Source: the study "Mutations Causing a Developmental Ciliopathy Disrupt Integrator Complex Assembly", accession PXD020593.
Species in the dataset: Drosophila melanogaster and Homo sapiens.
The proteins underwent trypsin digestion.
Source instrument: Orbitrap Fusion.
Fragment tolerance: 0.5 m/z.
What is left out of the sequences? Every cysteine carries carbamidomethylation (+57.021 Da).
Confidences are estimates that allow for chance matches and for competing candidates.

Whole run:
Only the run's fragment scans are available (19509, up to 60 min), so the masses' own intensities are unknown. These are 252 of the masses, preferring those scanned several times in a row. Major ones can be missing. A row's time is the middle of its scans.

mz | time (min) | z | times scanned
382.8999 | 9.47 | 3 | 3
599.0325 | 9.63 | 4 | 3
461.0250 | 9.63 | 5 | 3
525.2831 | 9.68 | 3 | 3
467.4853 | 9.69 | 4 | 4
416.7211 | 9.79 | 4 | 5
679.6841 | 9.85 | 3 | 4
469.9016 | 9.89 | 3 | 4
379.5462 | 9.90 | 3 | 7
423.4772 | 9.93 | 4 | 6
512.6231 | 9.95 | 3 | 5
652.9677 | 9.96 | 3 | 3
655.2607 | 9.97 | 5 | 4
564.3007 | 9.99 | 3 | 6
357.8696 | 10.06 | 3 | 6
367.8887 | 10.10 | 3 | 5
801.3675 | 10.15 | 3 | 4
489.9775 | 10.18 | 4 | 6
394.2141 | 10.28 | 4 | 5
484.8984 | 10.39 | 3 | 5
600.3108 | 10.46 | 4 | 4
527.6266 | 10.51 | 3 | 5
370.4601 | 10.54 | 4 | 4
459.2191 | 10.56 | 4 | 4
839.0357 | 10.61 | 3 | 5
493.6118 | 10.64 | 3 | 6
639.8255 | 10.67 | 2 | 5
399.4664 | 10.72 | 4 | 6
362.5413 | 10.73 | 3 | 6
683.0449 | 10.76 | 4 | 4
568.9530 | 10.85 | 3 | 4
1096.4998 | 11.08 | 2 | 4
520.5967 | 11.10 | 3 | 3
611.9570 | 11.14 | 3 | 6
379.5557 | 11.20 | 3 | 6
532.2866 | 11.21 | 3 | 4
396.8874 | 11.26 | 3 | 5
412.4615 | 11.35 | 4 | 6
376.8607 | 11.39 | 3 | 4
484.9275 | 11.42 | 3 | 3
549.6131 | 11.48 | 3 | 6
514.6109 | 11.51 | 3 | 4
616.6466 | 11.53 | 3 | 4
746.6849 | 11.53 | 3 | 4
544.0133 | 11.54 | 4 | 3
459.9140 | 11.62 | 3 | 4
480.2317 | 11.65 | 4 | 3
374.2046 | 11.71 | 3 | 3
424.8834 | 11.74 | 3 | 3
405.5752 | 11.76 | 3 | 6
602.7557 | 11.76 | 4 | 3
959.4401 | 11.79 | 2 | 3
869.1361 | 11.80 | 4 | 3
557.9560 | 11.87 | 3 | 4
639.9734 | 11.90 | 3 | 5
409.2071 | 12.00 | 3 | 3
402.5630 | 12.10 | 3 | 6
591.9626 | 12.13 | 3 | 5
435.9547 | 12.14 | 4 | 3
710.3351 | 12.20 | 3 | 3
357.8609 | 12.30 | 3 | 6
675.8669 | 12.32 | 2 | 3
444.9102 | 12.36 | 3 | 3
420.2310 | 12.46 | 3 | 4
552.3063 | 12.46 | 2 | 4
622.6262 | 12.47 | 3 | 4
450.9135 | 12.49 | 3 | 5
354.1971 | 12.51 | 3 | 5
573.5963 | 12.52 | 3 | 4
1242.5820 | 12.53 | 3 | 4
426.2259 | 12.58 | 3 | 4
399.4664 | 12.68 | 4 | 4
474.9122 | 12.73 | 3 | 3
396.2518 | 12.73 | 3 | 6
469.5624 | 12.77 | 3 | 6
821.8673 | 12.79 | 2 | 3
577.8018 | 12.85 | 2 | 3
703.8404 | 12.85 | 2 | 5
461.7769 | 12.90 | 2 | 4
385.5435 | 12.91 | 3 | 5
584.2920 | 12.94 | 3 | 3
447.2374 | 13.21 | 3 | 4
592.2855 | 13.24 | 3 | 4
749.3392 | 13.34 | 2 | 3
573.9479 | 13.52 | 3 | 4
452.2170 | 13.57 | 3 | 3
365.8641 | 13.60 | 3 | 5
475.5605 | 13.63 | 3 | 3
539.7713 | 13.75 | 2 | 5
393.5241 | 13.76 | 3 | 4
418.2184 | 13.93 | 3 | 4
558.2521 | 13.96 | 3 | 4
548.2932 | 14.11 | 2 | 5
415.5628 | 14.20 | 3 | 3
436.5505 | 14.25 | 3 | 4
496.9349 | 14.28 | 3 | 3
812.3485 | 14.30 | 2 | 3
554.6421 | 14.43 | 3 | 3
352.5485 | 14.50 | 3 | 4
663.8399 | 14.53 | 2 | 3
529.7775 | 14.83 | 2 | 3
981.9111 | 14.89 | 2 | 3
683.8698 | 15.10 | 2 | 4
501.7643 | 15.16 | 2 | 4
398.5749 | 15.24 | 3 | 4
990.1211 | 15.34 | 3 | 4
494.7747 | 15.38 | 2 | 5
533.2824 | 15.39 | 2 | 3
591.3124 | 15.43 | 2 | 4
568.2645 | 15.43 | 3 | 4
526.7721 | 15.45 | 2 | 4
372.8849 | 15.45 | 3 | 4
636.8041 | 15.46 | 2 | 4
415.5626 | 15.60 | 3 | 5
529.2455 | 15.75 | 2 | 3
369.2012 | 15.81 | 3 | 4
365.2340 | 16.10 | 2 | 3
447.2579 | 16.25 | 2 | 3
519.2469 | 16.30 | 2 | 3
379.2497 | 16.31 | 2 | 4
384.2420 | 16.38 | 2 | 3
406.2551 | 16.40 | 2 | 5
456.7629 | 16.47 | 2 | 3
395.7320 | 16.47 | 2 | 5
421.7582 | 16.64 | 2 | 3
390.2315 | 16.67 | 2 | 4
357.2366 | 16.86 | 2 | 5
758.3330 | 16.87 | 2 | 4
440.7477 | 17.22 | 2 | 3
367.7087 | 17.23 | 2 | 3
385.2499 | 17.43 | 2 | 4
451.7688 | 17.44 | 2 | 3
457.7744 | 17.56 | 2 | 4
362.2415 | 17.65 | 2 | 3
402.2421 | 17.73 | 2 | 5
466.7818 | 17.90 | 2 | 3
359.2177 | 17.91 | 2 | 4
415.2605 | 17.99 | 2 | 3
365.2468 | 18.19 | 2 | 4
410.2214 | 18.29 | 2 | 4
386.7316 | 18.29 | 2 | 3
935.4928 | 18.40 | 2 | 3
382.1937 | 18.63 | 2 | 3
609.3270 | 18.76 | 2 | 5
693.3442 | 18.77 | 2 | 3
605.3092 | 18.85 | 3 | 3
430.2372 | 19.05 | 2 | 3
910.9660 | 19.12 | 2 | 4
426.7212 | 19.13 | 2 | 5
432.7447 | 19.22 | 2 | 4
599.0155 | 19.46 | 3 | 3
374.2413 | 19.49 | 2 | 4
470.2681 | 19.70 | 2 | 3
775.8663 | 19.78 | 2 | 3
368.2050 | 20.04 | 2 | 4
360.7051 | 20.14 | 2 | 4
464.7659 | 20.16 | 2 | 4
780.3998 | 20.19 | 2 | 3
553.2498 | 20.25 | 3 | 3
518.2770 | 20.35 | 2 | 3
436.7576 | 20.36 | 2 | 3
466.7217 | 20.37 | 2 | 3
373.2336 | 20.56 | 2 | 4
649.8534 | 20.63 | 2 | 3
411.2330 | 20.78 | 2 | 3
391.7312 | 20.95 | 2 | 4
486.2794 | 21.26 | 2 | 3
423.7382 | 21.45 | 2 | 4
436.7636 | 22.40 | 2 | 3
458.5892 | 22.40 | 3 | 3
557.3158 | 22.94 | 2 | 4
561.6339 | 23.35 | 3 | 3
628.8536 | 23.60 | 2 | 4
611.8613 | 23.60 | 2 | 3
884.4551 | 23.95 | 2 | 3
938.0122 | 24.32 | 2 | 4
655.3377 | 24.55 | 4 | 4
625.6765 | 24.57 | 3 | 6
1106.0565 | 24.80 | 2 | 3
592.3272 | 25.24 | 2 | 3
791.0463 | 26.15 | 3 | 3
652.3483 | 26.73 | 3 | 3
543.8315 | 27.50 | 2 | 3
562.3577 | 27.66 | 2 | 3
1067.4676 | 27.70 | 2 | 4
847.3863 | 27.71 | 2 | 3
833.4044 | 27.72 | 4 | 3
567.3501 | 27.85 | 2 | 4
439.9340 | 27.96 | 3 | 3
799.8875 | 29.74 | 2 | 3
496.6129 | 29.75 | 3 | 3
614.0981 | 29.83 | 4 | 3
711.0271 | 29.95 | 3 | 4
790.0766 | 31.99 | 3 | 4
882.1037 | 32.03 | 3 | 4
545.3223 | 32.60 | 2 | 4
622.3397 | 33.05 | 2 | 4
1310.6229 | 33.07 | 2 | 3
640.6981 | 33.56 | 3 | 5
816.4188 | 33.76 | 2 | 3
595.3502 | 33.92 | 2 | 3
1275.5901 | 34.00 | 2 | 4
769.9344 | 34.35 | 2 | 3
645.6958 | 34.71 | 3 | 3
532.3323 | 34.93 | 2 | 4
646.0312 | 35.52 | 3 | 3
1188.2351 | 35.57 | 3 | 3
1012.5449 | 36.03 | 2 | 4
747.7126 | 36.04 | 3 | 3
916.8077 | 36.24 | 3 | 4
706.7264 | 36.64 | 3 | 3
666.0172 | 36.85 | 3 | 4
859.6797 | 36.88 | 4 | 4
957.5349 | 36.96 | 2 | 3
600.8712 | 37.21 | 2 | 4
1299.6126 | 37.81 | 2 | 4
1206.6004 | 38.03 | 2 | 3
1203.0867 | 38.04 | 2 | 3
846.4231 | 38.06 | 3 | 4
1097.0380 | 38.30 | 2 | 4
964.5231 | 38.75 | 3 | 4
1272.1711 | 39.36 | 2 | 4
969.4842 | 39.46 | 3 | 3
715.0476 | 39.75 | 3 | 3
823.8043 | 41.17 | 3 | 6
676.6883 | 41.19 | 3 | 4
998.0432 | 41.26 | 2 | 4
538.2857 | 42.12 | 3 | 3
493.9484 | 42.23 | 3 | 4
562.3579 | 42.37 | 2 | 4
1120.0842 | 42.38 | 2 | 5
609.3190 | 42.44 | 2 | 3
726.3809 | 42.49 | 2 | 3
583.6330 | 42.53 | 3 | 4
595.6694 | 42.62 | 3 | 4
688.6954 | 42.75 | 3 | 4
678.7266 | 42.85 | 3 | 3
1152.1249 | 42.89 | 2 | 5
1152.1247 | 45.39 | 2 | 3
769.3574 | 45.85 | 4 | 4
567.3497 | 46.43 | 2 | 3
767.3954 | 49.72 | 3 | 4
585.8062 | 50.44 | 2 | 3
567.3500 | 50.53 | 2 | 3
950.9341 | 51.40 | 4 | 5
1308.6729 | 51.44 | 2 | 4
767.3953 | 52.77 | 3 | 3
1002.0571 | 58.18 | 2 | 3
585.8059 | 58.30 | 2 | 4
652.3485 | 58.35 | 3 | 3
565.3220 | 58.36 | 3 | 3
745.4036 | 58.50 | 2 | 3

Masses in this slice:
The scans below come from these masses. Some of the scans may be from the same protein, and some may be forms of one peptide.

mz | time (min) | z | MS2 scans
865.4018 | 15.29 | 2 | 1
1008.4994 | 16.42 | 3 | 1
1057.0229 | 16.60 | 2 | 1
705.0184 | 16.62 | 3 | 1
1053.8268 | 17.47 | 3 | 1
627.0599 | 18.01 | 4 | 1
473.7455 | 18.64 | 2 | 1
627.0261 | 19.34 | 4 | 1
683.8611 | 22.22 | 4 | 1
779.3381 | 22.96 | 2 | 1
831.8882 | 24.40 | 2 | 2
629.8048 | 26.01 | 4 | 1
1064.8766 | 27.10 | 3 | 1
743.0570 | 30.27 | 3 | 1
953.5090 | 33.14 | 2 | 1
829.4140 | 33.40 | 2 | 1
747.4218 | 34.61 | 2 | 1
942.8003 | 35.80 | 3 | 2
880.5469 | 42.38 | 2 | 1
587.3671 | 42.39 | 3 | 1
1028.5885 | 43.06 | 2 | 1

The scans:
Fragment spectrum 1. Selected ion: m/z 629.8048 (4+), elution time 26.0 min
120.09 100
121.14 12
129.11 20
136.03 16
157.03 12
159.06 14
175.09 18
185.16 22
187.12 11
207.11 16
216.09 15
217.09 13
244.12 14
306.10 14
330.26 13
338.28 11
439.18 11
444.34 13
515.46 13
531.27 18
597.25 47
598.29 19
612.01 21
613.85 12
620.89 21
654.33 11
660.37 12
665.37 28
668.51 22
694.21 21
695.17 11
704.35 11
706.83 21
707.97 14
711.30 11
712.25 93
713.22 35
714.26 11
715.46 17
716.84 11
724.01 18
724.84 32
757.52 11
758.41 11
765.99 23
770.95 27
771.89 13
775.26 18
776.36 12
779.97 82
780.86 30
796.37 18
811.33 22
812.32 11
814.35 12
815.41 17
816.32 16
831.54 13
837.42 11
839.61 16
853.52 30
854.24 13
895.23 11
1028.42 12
Plausible peptides: no reliable match

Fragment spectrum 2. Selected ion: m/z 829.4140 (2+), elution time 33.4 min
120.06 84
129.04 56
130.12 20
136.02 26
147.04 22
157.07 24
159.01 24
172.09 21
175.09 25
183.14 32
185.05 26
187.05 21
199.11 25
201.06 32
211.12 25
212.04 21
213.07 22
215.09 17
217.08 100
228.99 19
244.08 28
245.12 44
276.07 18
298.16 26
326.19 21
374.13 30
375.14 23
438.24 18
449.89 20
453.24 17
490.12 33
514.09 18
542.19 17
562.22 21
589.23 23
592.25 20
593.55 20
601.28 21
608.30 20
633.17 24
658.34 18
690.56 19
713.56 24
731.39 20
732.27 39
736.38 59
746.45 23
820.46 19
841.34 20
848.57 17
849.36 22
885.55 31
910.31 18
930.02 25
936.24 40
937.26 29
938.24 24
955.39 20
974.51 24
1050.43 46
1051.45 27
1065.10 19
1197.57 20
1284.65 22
Plausible peptides:
  MLESFNSIFVDSLR | very strong
Source protein: Mediator of RNA polymerase II transcription subunit 26 (MED26, Q9V4F9, Drosophila melanogaster)
Peak identities:
175.09: y1
490.12: y4
589.23: y5
736.38: y6
849.36: y7
1050.43: y9
1197.57: y10
1284.65: y11
245.12: b2
374.13: b3
608.30: b5
157.07: y1-H2O
217.08: a2
820.46: prec-H2O++
120.06: imm(F)

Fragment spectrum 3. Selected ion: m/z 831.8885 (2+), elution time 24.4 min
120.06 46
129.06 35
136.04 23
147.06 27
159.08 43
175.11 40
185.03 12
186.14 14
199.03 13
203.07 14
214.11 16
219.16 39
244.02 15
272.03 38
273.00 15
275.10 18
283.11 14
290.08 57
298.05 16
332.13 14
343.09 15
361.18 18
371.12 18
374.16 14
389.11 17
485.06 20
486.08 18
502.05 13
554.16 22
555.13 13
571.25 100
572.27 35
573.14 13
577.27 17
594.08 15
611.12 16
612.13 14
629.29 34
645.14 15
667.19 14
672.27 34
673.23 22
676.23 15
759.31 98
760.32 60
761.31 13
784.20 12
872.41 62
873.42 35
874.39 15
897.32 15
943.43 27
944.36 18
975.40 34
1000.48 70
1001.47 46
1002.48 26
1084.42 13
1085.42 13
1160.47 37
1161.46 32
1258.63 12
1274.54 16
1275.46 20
Plausible peptides:
  ECVNCGAISTPLWR | very strong
Source protein: Isoform 2 of Box A-binding factor (srp, P52172-2, Drosophila melanogaster) (or a close relative)
Peak identities:
175.11: y1
361.18: y2
571.25: y4
672.27: y5
759.31: y6
872.41: y7
943.43: y8
1000.48: y9
1160.47: y10
1274.54: y11
290.08: b2
389.11: b3
343.09: y2-H2O
554.16: y4-NH3
272.03: b2-H2O
371.12: b3-H2O
485.06: b4-H2O
645.14: b5-H2O
159.08: imm(W)
572.27: y4 isotope
760.32: y6 isotope
873.42: y7 isotope
944.36: y8 isotope
1001.47: y9 isotope
1161.46: y10 isotope

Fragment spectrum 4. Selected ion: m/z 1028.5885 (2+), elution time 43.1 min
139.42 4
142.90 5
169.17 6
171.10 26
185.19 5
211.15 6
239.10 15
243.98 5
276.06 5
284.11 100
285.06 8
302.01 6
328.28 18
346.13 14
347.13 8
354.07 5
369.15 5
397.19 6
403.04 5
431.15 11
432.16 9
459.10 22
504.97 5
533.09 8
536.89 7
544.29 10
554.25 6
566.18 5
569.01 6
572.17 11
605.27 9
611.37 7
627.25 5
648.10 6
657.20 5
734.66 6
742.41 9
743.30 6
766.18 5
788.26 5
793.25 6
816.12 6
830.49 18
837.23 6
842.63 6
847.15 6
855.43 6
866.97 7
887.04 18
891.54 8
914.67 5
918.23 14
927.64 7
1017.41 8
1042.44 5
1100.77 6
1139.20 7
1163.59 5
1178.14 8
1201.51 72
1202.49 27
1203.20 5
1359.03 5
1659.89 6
Plausible peptides:
  GLILPTFLPSVAELLSETR | very strong
Source protein: Protein downstream neighbor of son homolog (hd, Q9VNA8, Drosophila melanogaster)
Peak identities:
276.06: y2
605.27: y5
918.23: y8
1017.41: y9
1201.51: y11
1659.89: y15
887.04: y16++
171.10: b2
284.11: b3
397.19: b4
742.41: b7
855.43: b8
142.90: a2
369.15: a4
544.29: y10-H2O++ or y10-NH3++
830.49: y15++ or y7-NH3
1202.49: y11 isotope

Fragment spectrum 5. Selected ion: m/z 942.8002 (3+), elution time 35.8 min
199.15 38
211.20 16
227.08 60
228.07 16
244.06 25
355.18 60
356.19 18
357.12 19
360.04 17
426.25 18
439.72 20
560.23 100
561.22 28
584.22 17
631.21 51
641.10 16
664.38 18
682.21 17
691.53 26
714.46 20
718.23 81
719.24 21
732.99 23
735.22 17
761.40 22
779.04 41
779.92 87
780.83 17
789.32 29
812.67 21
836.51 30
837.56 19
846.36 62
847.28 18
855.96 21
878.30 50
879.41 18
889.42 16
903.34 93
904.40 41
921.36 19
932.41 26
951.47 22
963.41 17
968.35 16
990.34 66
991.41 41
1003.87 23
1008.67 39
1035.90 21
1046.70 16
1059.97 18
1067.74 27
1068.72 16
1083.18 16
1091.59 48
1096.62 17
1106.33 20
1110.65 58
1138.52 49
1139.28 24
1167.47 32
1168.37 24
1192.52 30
Plausible peptides:
  LLQPPWWDELNELTTSGGASAPASSAK | very strong
Source protein: Capicua, isoform G (cic, A0A0B4KGD7, Drosophila melanogaster)
Peak identities:
560.23: y6
631.21: y7
789.32: y9
846.36: y10
903.34: y11
990.34: y12
1091.59: y13
1192.52: y14
1046.70: y21++
227.08: b2
355.18: b3
735.22: b6
921.36: b7
199.15: a2
718.23: y8 or y16++
356.19: b3 isotope
561.22: y6 isotope
847.28: y10 isotope
904.40: y11 isotope
991.41: y12 isotope

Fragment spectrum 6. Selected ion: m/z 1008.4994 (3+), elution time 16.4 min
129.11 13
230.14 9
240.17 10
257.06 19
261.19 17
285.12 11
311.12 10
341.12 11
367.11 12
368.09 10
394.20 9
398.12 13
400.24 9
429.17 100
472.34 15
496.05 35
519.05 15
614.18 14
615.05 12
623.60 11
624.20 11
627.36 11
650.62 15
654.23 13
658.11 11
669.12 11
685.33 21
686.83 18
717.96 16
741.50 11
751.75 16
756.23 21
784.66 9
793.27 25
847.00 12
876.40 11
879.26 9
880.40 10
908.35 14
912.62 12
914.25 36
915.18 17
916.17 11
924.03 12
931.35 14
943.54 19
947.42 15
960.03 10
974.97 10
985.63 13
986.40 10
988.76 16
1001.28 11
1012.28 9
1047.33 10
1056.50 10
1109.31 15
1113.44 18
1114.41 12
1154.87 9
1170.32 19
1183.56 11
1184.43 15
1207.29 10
Plausible peptides:
  SQSLSALQQQQQQQQQAGAAGTAAGQPANK | strong
Source protein: Capicua, isoform G (cic, A0A0B4KGD7, Drosophila melanogaster)
Peak identities:
261.19: y2
429.17: y4
614.18: y6
685.33: y7
756.23: y8
914.25: y10
1056.50: y12
1113.44: y13
1184.43: y14
784.66: y17++
943.54: b9
1170.32: b23++
398.12: b4-H2O
915.18: y10 isotope
1114.41: y13 isotope

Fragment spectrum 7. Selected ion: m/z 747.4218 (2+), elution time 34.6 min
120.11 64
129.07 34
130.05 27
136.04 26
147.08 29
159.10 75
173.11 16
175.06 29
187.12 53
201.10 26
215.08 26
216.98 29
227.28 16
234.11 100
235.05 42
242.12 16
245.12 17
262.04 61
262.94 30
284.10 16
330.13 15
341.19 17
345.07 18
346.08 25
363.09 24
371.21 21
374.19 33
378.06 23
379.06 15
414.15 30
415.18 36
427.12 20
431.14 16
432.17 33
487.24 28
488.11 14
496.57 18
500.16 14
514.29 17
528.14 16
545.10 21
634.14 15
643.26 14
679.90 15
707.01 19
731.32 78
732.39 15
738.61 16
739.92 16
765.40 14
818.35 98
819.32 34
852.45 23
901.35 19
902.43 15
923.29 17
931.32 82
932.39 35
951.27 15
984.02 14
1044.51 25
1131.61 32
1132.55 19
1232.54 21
Plausible peptides:
  NFTSLISPFLGVAK | very strong
Source protein: Mediator of RNA polymerase II transcription subunit 26 (MED26, Q9V4F9, Drosophila melanogaster)
Peak identities:
147.08: y1
374.19: y4
487.24: y5
731.32: y7
818.35: y8
931.32: y9
1044.51: y10
1131.61: y11
1232.54: y12
262.04: b2
363.09: b3
129.07: y1-H2O
201.10: y2-NH3
245.12: b2-NH3
345.07: b3-H2O
346.08: b3-NH3
432.17: b4-H2O
545.10: b5-H2O
234.11: a2
738.61: prec-H2O++
120.11: imm(F)
732.39: y7 isotope
819.32: y8 isotope
932.39: y9 isotope
1132.55: y11 isotope

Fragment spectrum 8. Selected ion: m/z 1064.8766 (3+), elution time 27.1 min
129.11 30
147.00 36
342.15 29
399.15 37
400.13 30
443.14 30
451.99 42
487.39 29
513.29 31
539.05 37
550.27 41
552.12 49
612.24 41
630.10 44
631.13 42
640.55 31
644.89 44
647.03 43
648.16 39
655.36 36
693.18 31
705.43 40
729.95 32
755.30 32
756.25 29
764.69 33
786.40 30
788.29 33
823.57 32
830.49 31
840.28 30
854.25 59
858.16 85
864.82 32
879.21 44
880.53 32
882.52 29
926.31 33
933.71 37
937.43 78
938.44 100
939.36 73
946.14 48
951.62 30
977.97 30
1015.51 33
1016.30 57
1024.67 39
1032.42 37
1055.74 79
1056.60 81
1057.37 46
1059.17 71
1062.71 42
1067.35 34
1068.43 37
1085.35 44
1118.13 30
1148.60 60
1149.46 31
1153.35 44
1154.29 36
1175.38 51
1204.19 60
Plausible peptides:
  EMVGIQQTATENLAHPSQISSSQPALDLVK | strong
Source protein: Mediator of RNA polymerase II transcription subunit 26 (MED26, Q9V4F9, Drosophila melanogaster)
Peak identities:
147.00: y1
755.30: y7
854.25: y16++
946.14: y18++
1118.13: y21++
1204.19: y23++
926.31: y26+++
786.40: b7
1068.43: b20++
129.11: y1-H2O
882.52: y25-H2O+++
342.15: b3-H2O or y3-NH3
1059.17: prec-H2O+++

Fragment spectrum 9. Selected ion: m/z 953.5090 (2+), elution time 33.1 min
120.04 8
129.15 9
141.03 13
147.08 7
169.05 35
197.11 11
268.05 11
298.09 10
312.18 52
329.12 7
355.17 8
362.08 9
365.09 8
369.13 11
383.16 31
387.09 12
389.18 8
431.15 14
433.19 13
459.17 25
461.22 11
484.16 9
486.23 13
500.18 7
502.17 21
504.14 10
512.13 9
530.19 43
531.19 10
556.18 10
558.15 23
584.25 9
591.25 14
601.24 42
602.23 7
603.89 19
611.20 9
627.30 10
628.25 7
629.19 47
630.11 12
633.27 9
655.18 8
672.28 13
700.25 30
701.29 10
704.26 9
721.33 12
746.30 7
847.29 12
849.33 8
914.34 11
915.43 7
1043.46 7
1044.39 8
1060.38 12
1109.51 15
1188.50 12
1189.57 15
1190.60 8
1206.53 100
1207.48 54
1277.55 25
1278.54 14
Plausible peptides:
  APVDFVAPPYQFLTNVK | very strong
Source protein: Fanconi anemia group D2 protein homolog (Fancd2, Q8MYL1, Drosophila melanogaster)
Peak identities:
147.08: y1
461.22: y4
721.33: y6
849.33: y7
1109.51: y9
1206.53: y10
603.89: y10++
1277.55: y11
169.05: b2
268.05: b3
383.16: b4
530.19: b5
629.19: b6
700.25: b7
556.18: y5-H2O
704.26: y6-NH3
1189.57: y10-NH3
365.09: b4-H2O
512.13: b5-H2O
611.20: b6-H2O
141.03: a2
355.17: a4
502.17: a5
601.24: a6
672.28: a7
120.04: imm(F)
531.19: b5 isotope
630.11: b6 isotope
701.29: b7 isotope
1190.60: y10-NH3 isotope
1207.48: y10 isotope
1278.54: y11 isotope

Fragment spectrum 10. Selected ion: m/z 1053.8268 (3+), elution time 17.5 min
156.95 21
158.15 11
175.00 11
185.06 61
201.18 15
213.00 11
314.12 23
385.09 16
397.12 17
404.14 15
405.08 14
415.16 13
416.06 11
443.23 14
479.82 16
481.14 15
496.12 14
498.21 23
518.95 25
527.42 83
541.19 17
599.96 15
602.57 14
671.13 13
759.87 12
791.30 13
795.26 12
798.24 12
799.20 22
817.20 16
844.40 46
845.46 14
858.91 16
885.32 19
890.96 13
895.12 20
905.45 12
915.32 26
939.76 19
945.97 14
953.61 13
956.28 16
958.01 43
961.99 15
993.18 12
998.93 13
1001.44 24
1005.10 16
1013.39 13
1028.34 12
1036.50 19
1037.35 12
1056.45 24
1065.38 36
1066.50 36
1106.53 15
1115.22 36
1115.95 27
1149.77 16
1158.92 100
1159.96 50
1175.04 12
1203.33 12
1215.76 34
Plausible peptides:
  LAETTTNISVESSSGGSEENIPASQEHTQR | strong
Source protein: Fanconi anemia group D2 protein homolog (Fancd2, Q8MYL1, Drosophila melanogaster)
Peak identities:
175.00: y1
404.14: y3
541.19: y4
798.24: y6
885.32: y7
443.23: y7++
956.28: y8
527.42: y9++
1001.44: y19++
1065.38: y20++
1115.22: y21++
1158.92: y22++
185.06: b2
314.12: b3
415.16: b4
844.40: b8
397.12: b4-H2O
498.21: b5-H2O
845.46: b8 isotope

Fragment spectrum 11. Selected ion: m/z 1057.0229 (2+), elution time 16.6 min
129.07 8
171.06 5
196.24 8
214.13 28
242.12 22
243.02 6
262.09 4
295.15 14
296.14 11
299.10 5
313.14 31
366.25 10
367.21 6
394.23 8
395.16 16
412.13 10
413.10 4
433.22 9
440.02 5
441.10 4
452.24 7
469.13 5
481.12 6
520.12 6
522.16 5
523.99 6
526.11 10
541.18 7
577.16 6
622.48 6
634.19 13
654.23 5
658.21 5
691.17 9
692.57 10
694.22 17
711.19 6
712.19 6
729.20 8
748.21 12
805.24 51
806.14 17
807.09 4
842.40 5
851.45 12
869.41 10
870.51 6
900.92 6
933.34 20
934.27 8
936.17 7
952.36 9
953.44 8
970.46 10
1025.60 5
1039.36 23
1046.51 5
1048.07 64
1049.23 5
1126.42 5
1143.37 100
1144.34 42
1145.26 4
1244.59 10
Plausible peptides:
  QIAVGGQGSATPLQGGGGGSGGGSR | very strong
Source protein: Brahma-associated protein 111kD (Bap111, Q9BIW6, Drosophila melanogaster)
Peak identities:
262.09: y2
433.22: y5
520.12: y6
577.16: y7
634.19: y8
691.17: y9
748.21: y10
805.24: y11
933.34: y12
1046.51: y13
1143.37: y14
1244.59: y15
658.21: y16++
900.92: y22++
242.12: b2
313.14: b3
412.13: b4
469.13: b5
526.11: b6
654.23: b7
711.19: b8
869.41: b10
970.46: b11
1126.42: y14-NH3
295.15: b3-H2O
394.23: b4-H2O
395.16: b4-NH3
452.24: b5-NH3
694.22: b8-NH3
952.36: b11-H2O
214.13: a2
851.45: b10-H2O or y21++
1048.07: prec-H2O++
806.14: y11 isotope
870.51: b10 isotope
934.27: y12 isotope
1144.34: y14 isotope

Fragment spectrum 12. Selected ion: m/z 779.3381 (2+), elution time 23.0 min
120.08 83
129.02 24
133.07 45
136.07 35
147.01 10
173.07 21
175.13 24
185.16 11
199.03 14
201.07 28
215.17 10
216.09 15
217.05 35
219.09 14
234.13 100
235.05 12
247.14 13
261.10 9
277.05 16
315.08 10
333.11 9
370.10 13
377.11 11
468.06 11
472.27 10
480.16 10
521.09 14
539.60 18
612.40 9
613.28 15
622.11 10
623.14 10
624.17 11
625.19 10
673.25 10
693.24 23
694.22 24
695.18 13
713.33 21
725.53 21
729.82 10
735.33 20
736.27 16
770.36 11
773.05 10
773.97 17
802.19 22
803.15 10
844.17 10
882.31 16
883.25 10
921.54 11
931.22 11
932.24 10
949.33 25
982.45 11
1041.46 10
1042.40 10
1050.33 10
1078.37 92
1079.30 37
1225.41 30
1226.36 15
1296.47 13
Plausible peptides:
  EREEEEFEFVTN | very strong
Source protein: Transcription initiation factor TFIID subunit 9 (Taf9, Q27272, Drosophila melanogaster)
Peak identities:
133.07: y1
234.13: y2
333.11: y3
480.16: y4
673.25: b5
802.19: b6
949.33: b7
1078.37: b8
1225.41: b9
216.09: y2-H2O
217.05: y2-NH3
315.08: y3-H2O
931.22: b7-H2O
770.36: prec-H2O++
120.08: imm(F)
803.15: b6 isotope
1079.30: b8 isotope
1226.36: b9 isotope

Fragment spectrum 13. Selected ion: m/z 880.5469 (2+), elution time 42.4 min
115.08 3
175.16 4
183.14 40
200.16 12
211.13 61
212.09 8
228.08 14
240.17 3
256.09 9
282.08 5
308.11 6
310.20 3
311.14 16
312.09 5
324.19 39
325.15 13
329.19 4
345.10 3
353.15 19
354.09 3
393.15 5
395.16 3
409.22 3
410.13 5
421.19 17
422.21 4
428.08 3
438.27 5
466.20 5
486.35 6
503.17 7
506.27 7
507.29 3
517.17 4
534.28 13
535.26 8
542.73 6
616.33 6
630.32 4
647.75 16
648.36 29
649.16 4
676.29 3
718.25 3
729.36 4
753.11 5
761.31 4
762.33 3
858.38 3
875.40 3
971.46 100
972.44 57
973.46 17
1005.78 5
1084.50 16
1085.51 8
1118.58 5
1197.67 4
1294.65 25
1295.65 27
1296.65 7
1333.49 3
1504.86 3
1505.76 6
Plausible peptides:
  AAIPLPLLPLMLTQLR | very strong
Source protein: Fanconi anemia group D2 protein homolog (Fancd2, Q8MYL1, Drosophila melanogaster)
Peak identities:
175.16: y1
517.17: y4
630.32: y5
761.31: y6
971.46: y8
486.35: y8++
1084.50: y9
542.73: y9++
1197.67: y10
1294.65: y11
647.75: y11++
1504.86: y13
753.11: y13++
256.09: b3
353.15: b4
466.20: b5
676.29: b7
115.08: a2
228.08: a3
438.27: a5
648.36: a7
534.28: y9-H2O++ or y9-NH3++
354.09: b4 isotope
972.44: y8 isotope
1085.51: y9 isotope

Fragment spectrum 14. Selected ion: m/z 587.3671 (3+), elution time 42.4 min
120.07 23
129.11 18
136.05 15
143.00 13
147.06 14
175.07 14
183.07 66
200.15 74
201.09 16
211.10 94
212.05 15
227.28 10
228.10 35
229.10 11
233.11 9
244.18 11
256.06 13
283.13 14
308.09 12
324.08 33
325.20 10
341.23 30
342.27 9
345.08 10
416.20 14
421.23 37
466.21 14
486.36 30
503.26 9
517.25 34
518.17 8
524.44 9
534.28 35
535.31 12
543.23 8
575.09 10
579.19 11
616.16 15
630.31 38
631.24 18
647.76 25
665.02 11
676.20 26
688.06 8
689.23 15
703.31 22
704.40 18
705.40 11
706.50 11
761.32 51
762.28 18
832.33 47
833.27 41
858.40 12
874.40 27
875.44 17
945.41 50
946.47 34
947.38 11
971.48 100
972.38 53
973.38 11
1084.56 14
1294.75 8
Same neutral mass as scan 13, in a different charge state and at about the same time. The peaks in common include scan 13's y4, y5, y6, y8, y8++, y9, y11 and y11++.
Plausible peptides:
  AAIPLPLLPLMLTQLR | very strong
Source protein: Fanconi anemia group D2 protein homolog (Fancd2, Q8MYL1, Drosophila melanogaster)
Peak identities:
175.07: y1
416.20: y3
517.25: y4
630.31: y5
761.32: y6
874.40: y7
971.48: y8
486.36: y8++
1084.56: y9
543.23: y9++
1294.75: y11
647.76: y11++
143.00: b2
256.06: b3
466.21: b5
228.10: a3
518.17: y4 isotope
631.24: y5 isotope
762.28: y6 isotope
875.44: y7 isotope
972.38: y8 isotope

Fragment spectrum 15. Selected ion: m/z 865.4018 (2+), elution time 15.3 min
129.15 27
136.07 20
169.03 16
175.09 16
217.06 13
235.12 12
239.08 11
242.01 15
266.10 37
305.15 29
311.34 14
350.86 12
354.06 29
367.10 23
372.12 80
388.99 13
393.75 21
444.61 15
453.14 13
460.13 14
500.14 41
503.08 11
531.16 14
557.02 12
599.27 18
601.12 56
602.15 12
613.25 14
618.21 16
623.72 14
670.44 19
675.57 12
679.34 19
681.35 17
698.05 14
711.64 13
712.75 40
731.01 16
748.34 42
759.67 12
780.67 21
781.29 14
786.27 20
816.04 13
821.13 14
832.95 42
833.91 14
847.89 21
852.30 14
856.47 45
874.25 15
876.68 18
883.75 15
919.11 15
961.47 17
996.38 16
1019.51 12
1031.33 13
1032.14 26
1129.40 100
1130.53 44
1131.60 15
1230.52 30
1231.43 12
Plausible peptides:
  AYHQTPAYQAYMSAK | very strong
Source protein: Brahma-associated protein 111kD (Bap111, Q9BIW6, Drosophila melanogaster)
Peak identities:
305.15: y3
599.27: y5
961.47: y8
1129.40: y10
1230.52: y11
748.34: y13++
235.12: b2
372.12: b3
500.14: b4
601.12: b5
781.29: y7-NH3
217.06: b2-H2O
354.06: b3-H2O
856.47: prec-H2O++
136.07: imm(Y)
602.15: b5 isotope
1130.53: y10 isotope
1231.43: y11 isotope

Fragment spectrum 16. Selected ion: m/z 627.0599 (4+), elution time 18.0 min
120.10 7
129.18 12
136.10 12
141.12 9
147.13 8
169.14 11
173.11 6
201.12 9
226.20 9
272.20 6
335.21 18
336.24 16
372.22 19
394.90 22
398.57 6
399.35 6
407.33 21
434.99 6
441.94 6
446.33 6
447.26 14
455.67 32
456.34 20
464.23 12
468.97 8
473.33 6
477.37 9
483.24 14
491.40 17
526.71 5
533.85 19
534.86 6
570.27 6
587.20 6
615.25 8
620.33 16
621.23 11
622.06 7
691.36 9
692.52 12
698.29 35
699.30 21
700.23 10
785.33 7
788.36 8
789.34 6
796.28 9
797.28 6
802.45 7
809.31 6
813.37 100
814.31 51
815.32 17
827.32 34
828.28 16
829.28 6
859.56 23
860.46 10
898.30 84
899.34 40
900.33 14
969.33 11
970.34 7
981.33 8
Plausible peptides:
  NKDQTPIFTHSNYGNPAFTPQK | strong
Source protein: Brahma-associated protein 111kD (Bap111, Q9BIW6, Drosophila melanogaster)
Peak identities:
147.13: y1
372.22: y3
473.33: y4
620.33: y5
691.36: y6
788.36: y7
394.90: y7++
587.20: b5
692.52: b12++
802.45: b14++
859.56: b15++
226.20: b2-NH3
120.10: imm(F)
136.10: imm(Y)

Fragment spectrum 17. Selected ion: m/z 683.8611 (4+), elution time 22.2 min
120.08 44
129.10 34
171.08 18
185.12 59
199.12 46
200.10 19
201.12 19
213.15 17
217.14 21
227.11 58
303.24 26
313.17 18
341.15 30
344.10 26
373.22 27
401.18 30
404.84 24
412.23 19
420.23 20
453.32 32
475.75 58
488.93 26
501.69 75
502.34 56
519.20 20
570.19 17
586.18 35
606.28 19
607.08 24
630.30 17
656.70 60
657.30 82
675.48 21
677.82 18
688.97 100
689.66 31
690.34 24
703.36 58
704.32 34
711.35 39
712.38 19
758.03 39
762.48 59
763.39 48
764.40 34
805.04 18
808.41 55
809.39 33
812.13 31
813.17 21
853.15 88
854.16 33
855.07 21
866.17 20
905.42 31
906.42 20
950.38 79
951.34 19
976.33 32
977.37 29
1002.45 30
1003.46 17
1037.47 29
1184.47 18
Plausible peptides:
  TDPEPMDIEPPPKPSVPPPPIKPEK | strong
Source protein: Brahma-associated protein 111kD (Bap111, Q9BIW6, Drosophila melanogaster)
Peak identities:
373.22: y3
711.35: y6
808.41: y7
404.84: y7++
905.42: y8
453.32: y8++
1002.45: y9
853.15: y16++
217.14: b2
866.17: b16++
129.10: y1-H2O
712.38: y6 isotope
809.39: y7 isotope
906.42: y8 isotope
1003.46: y9 isotope

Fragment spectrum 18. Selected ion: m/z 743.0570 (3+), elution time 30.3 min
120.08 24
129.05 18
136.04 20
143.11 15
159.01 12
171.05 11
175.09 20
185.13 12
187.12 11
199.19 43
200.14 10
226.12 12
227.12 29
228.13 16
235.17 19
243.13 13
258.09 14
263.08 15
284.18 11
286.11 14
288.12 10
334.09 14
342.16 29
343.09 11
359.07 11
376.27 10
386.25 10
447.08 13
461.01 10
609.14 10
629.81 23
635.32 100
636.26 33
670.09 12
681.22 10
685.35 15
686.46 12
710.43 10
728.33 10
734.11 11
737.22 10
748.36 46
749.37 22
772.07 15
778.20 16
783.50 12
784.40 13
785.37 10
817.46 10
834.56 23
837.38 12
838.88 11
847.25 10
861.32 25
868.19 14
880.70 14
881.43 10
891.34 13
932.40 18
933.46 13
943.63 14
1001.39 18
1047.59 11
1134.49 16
Plausible peptides:
  ILDFATSGQCSDAILPHLIR | very strong
Source protein: Fanconi anemia group D2 protein homolog (Fancd2, Q8MYL1, Drosophila melanogaster)
Peak identities:
175.09: y1
288.12: y2
635.32: y5
932.40: y8
1047.59: y9
1134.49: y10
834.56: y15++
943.63: y17++
1001.39: y18++
227.12: b2
342.16: b3
199.19: a2
748.36: y6 or b7
737.22: prec-H2O+++
120.08: imm(F)
636.26: y5 isotope

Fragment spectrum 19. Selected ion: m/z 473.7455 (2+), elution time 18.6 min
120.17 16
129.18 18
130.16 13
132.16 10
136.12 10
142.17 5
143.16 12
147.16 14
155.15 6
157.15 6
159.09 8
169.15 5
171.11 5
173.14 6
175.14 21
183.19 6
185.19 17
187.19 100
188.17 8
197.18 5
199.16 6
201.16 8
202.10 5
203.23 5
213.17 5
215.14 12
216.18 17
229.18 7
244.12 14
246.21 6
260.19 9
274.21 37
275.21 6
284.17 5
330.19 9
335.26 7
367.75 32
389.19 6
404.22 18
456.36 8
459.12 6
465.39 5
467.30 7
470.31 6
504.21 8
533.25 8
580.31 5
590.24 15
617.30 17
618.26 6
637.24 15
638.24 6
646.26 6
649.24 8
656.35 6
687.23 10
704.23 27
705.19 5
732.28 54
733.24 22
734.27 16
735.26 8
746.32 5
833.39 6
Plausible peptides:
  TIDLDDVR | strong
Source protein: Transcription initiation factor TFIID subunit 9 (Taf9, Q27272, Drosophila melanogaster)
Peak identities:
175.14: y1
274.21: y2
389.19: y3
504.21: y4
617.30: y5
732.28: y6
215.14: b2
330.19: b3
157.15: y1-H2O
197.18: b2-H2O
187.19: a2
618.26: y5 isotope
733.24: y6 isotope

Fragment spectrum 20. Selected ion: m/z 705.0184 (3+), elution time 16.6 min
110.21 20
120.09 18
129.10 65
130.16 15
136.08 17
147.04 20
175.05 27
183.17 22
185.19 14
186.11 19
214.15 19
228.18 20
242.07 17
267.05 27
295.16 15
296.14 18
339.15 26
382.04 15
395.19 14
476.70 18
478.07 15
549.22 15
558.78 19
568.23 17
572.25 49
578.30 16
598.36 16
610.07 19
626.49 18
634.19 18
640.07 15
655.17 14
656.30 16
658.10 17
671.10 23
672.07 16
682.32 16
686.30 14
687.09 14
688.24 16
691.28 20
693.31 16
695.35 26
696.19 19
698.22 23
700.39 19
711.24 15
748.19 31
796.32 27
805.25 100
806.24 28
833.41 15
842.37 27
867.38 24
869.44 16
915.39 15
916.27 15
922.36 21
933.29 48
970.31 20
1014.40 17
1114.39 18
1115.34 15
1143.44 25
Same neutral mass as scan 11, in a different charge state and at about the same time. Shared peaks include that scan's b2, b8, y8, y9, y10, y11, y12 and y14.
Plausible peptides:
  QIAVGGQGSATPLQGGGGGSGGGSR | strong
Source protein: Brahma-associated protein 111kD (Bap111, Q9BIW6, Drosophila melanogaster)
Peak identities:
175.05: y1
634.19: y8
691.28: y9
748.19: y10
805.25: y11
933.29: y12
1143.44: y14
572.25: y14++
242.07: b2
711.24: b8
916.27: y12-NH3
214.15: a2
869.44: b10 or b21++
806.24: y11 isotope

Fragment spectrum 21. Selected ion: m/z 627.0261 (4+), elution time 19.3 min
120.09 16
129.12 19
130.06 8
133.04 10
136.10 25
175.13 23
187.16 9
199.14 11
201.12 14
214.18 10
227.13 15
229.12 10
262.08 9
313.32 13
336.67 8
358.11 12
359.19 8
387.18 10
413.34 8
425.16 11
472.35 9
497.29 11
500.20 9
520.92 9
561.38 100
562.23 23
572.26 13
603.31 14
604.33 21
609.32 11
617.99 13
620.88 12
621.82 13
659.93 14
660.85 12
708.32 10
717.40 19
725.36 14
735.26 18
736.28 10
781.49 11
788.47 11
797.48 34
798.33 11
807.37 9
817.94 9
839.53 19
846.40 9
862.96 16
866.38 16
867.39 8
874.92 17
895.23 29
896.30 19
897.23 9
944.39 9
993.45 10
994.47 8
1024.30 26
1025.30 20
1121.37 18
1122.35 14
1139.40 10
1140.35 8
Plausible peptides:
  QLDYCTMCDLNFHGHISTHR | very strong
Source protein: Zinc finger protein on ecdysone puffs (Pep, P41073, Drosophila melanogaster)
Peak identities:
175.13: y1
413.34: y3
500.20: y4
807.37: y7
944.39: y8
603.31: y10++
659.93: y11++
797.48: y13++
862.96: y14++
993.45: y16++
214.18: a2
781.49: b12++ or b6
120.09: imm(F)
136.10: imm(Y)

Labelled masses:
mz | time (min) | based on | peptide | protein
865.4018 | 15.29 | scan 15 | AYHQTPAYQAYMSAK | Bap111
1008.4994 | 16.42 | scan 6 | SQSLSALQQQQQQQQQAGAAGTAAGQPANK | cic
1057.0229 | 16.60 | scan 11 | QIAVGGQGSATPLQGGGGGSGGGSR | Bap111
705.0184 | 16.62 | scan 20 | QIAVGGQGSATPLQGGGGGSGGGSR | Bap111
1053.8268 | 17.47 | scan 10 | LAETTTNISVESSSGGSEENIPASQEHTQR | Fancd2
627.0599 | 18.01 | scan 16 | NKDQTPIFTHSNYGNPAFTPQK | Bap111
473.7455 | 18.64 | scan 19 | TIDLDDVR | Taf9
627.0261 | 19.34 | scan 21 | QLDYCTMCDLNFHGHISTHR | Pep
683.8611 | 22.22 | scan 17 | TDPEPMDIEPPPKPSVPPPPIKPEK | Bap111
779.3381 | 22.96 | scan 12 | EREEEEFEFVTN | Taf9
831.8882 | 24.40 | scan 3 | ECVNCGAISTPLWR | srp (or a close relative)
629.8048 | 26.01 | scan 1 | unlabelled | -
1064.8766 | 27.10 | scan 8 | EMVGIQQTATENLAHPSQISSSQPALDLVK | MED26
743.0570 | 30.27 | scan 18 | ILDFATSGQCSDAILPHLIR | Fancd2
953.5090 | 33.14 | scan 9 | APVDFVAPPYQFLTNVK | Fancd2
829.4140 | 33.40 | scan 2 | MLESFNSIFVDSLR | MED26
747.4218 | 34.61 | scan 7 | NFTSLISPFLGVAK | MED26
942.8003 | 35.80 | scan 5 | LLQPPWWDELNELTTSGGASAPASSAK | cic
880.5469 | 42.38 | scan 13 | AAIPLPLLPLMLTQLR | Fancd2
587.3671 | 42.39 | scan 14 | AAIPLPLLPLMLTQLR | Fancd2
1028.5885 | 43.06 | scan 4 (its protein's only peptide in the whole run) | GLILPTFLPSVAELLSETR | hd (rests on one peptide)

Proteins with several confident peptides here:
- Scans 2, 7 and 8: 3 peptides of Mediator of RNA polymerase II transcription subunit 26 (MED26, Q9V4F9, Drosophila melanogaster). These scans cover residues 80-109, 871-884 and 1347-1360 of its 1483 residues.
- Scans 5 and 6: 2 peptides of Capicua, isoform G (cic, A0A0B4KGD7, Drosophila melanogaster). These scans cover residues 420-446 and 1201-1230 of its 2150 residues.
- Scans 9, 10, 13, 14 and 18: 4 peptides of Fanconi anemia group D2 protein homolog (Fancd2, Q8MYL1, Drosophila melanogaster). These scans cover residues 27-56, 212-227, 312-331 and 877-893 of its 1478 residues.
- Scans 11, 15, 16, 17 and 20: 4 peptides of Brahma-associated protein 111kD (Bap111, Q9BIW6, Drosophila melanogaster). These scans cover residues 9-33, 46-67, 155-169 and 422-446 of its 749 residues.
- Scans 12 and 19: 2 peptides of Transcription initiation factor TFIID subunit 9 (Taf9, Q27272, Drosophila melanogaster). These scans cover residues 71-78 and 267-278 of its 278 residues.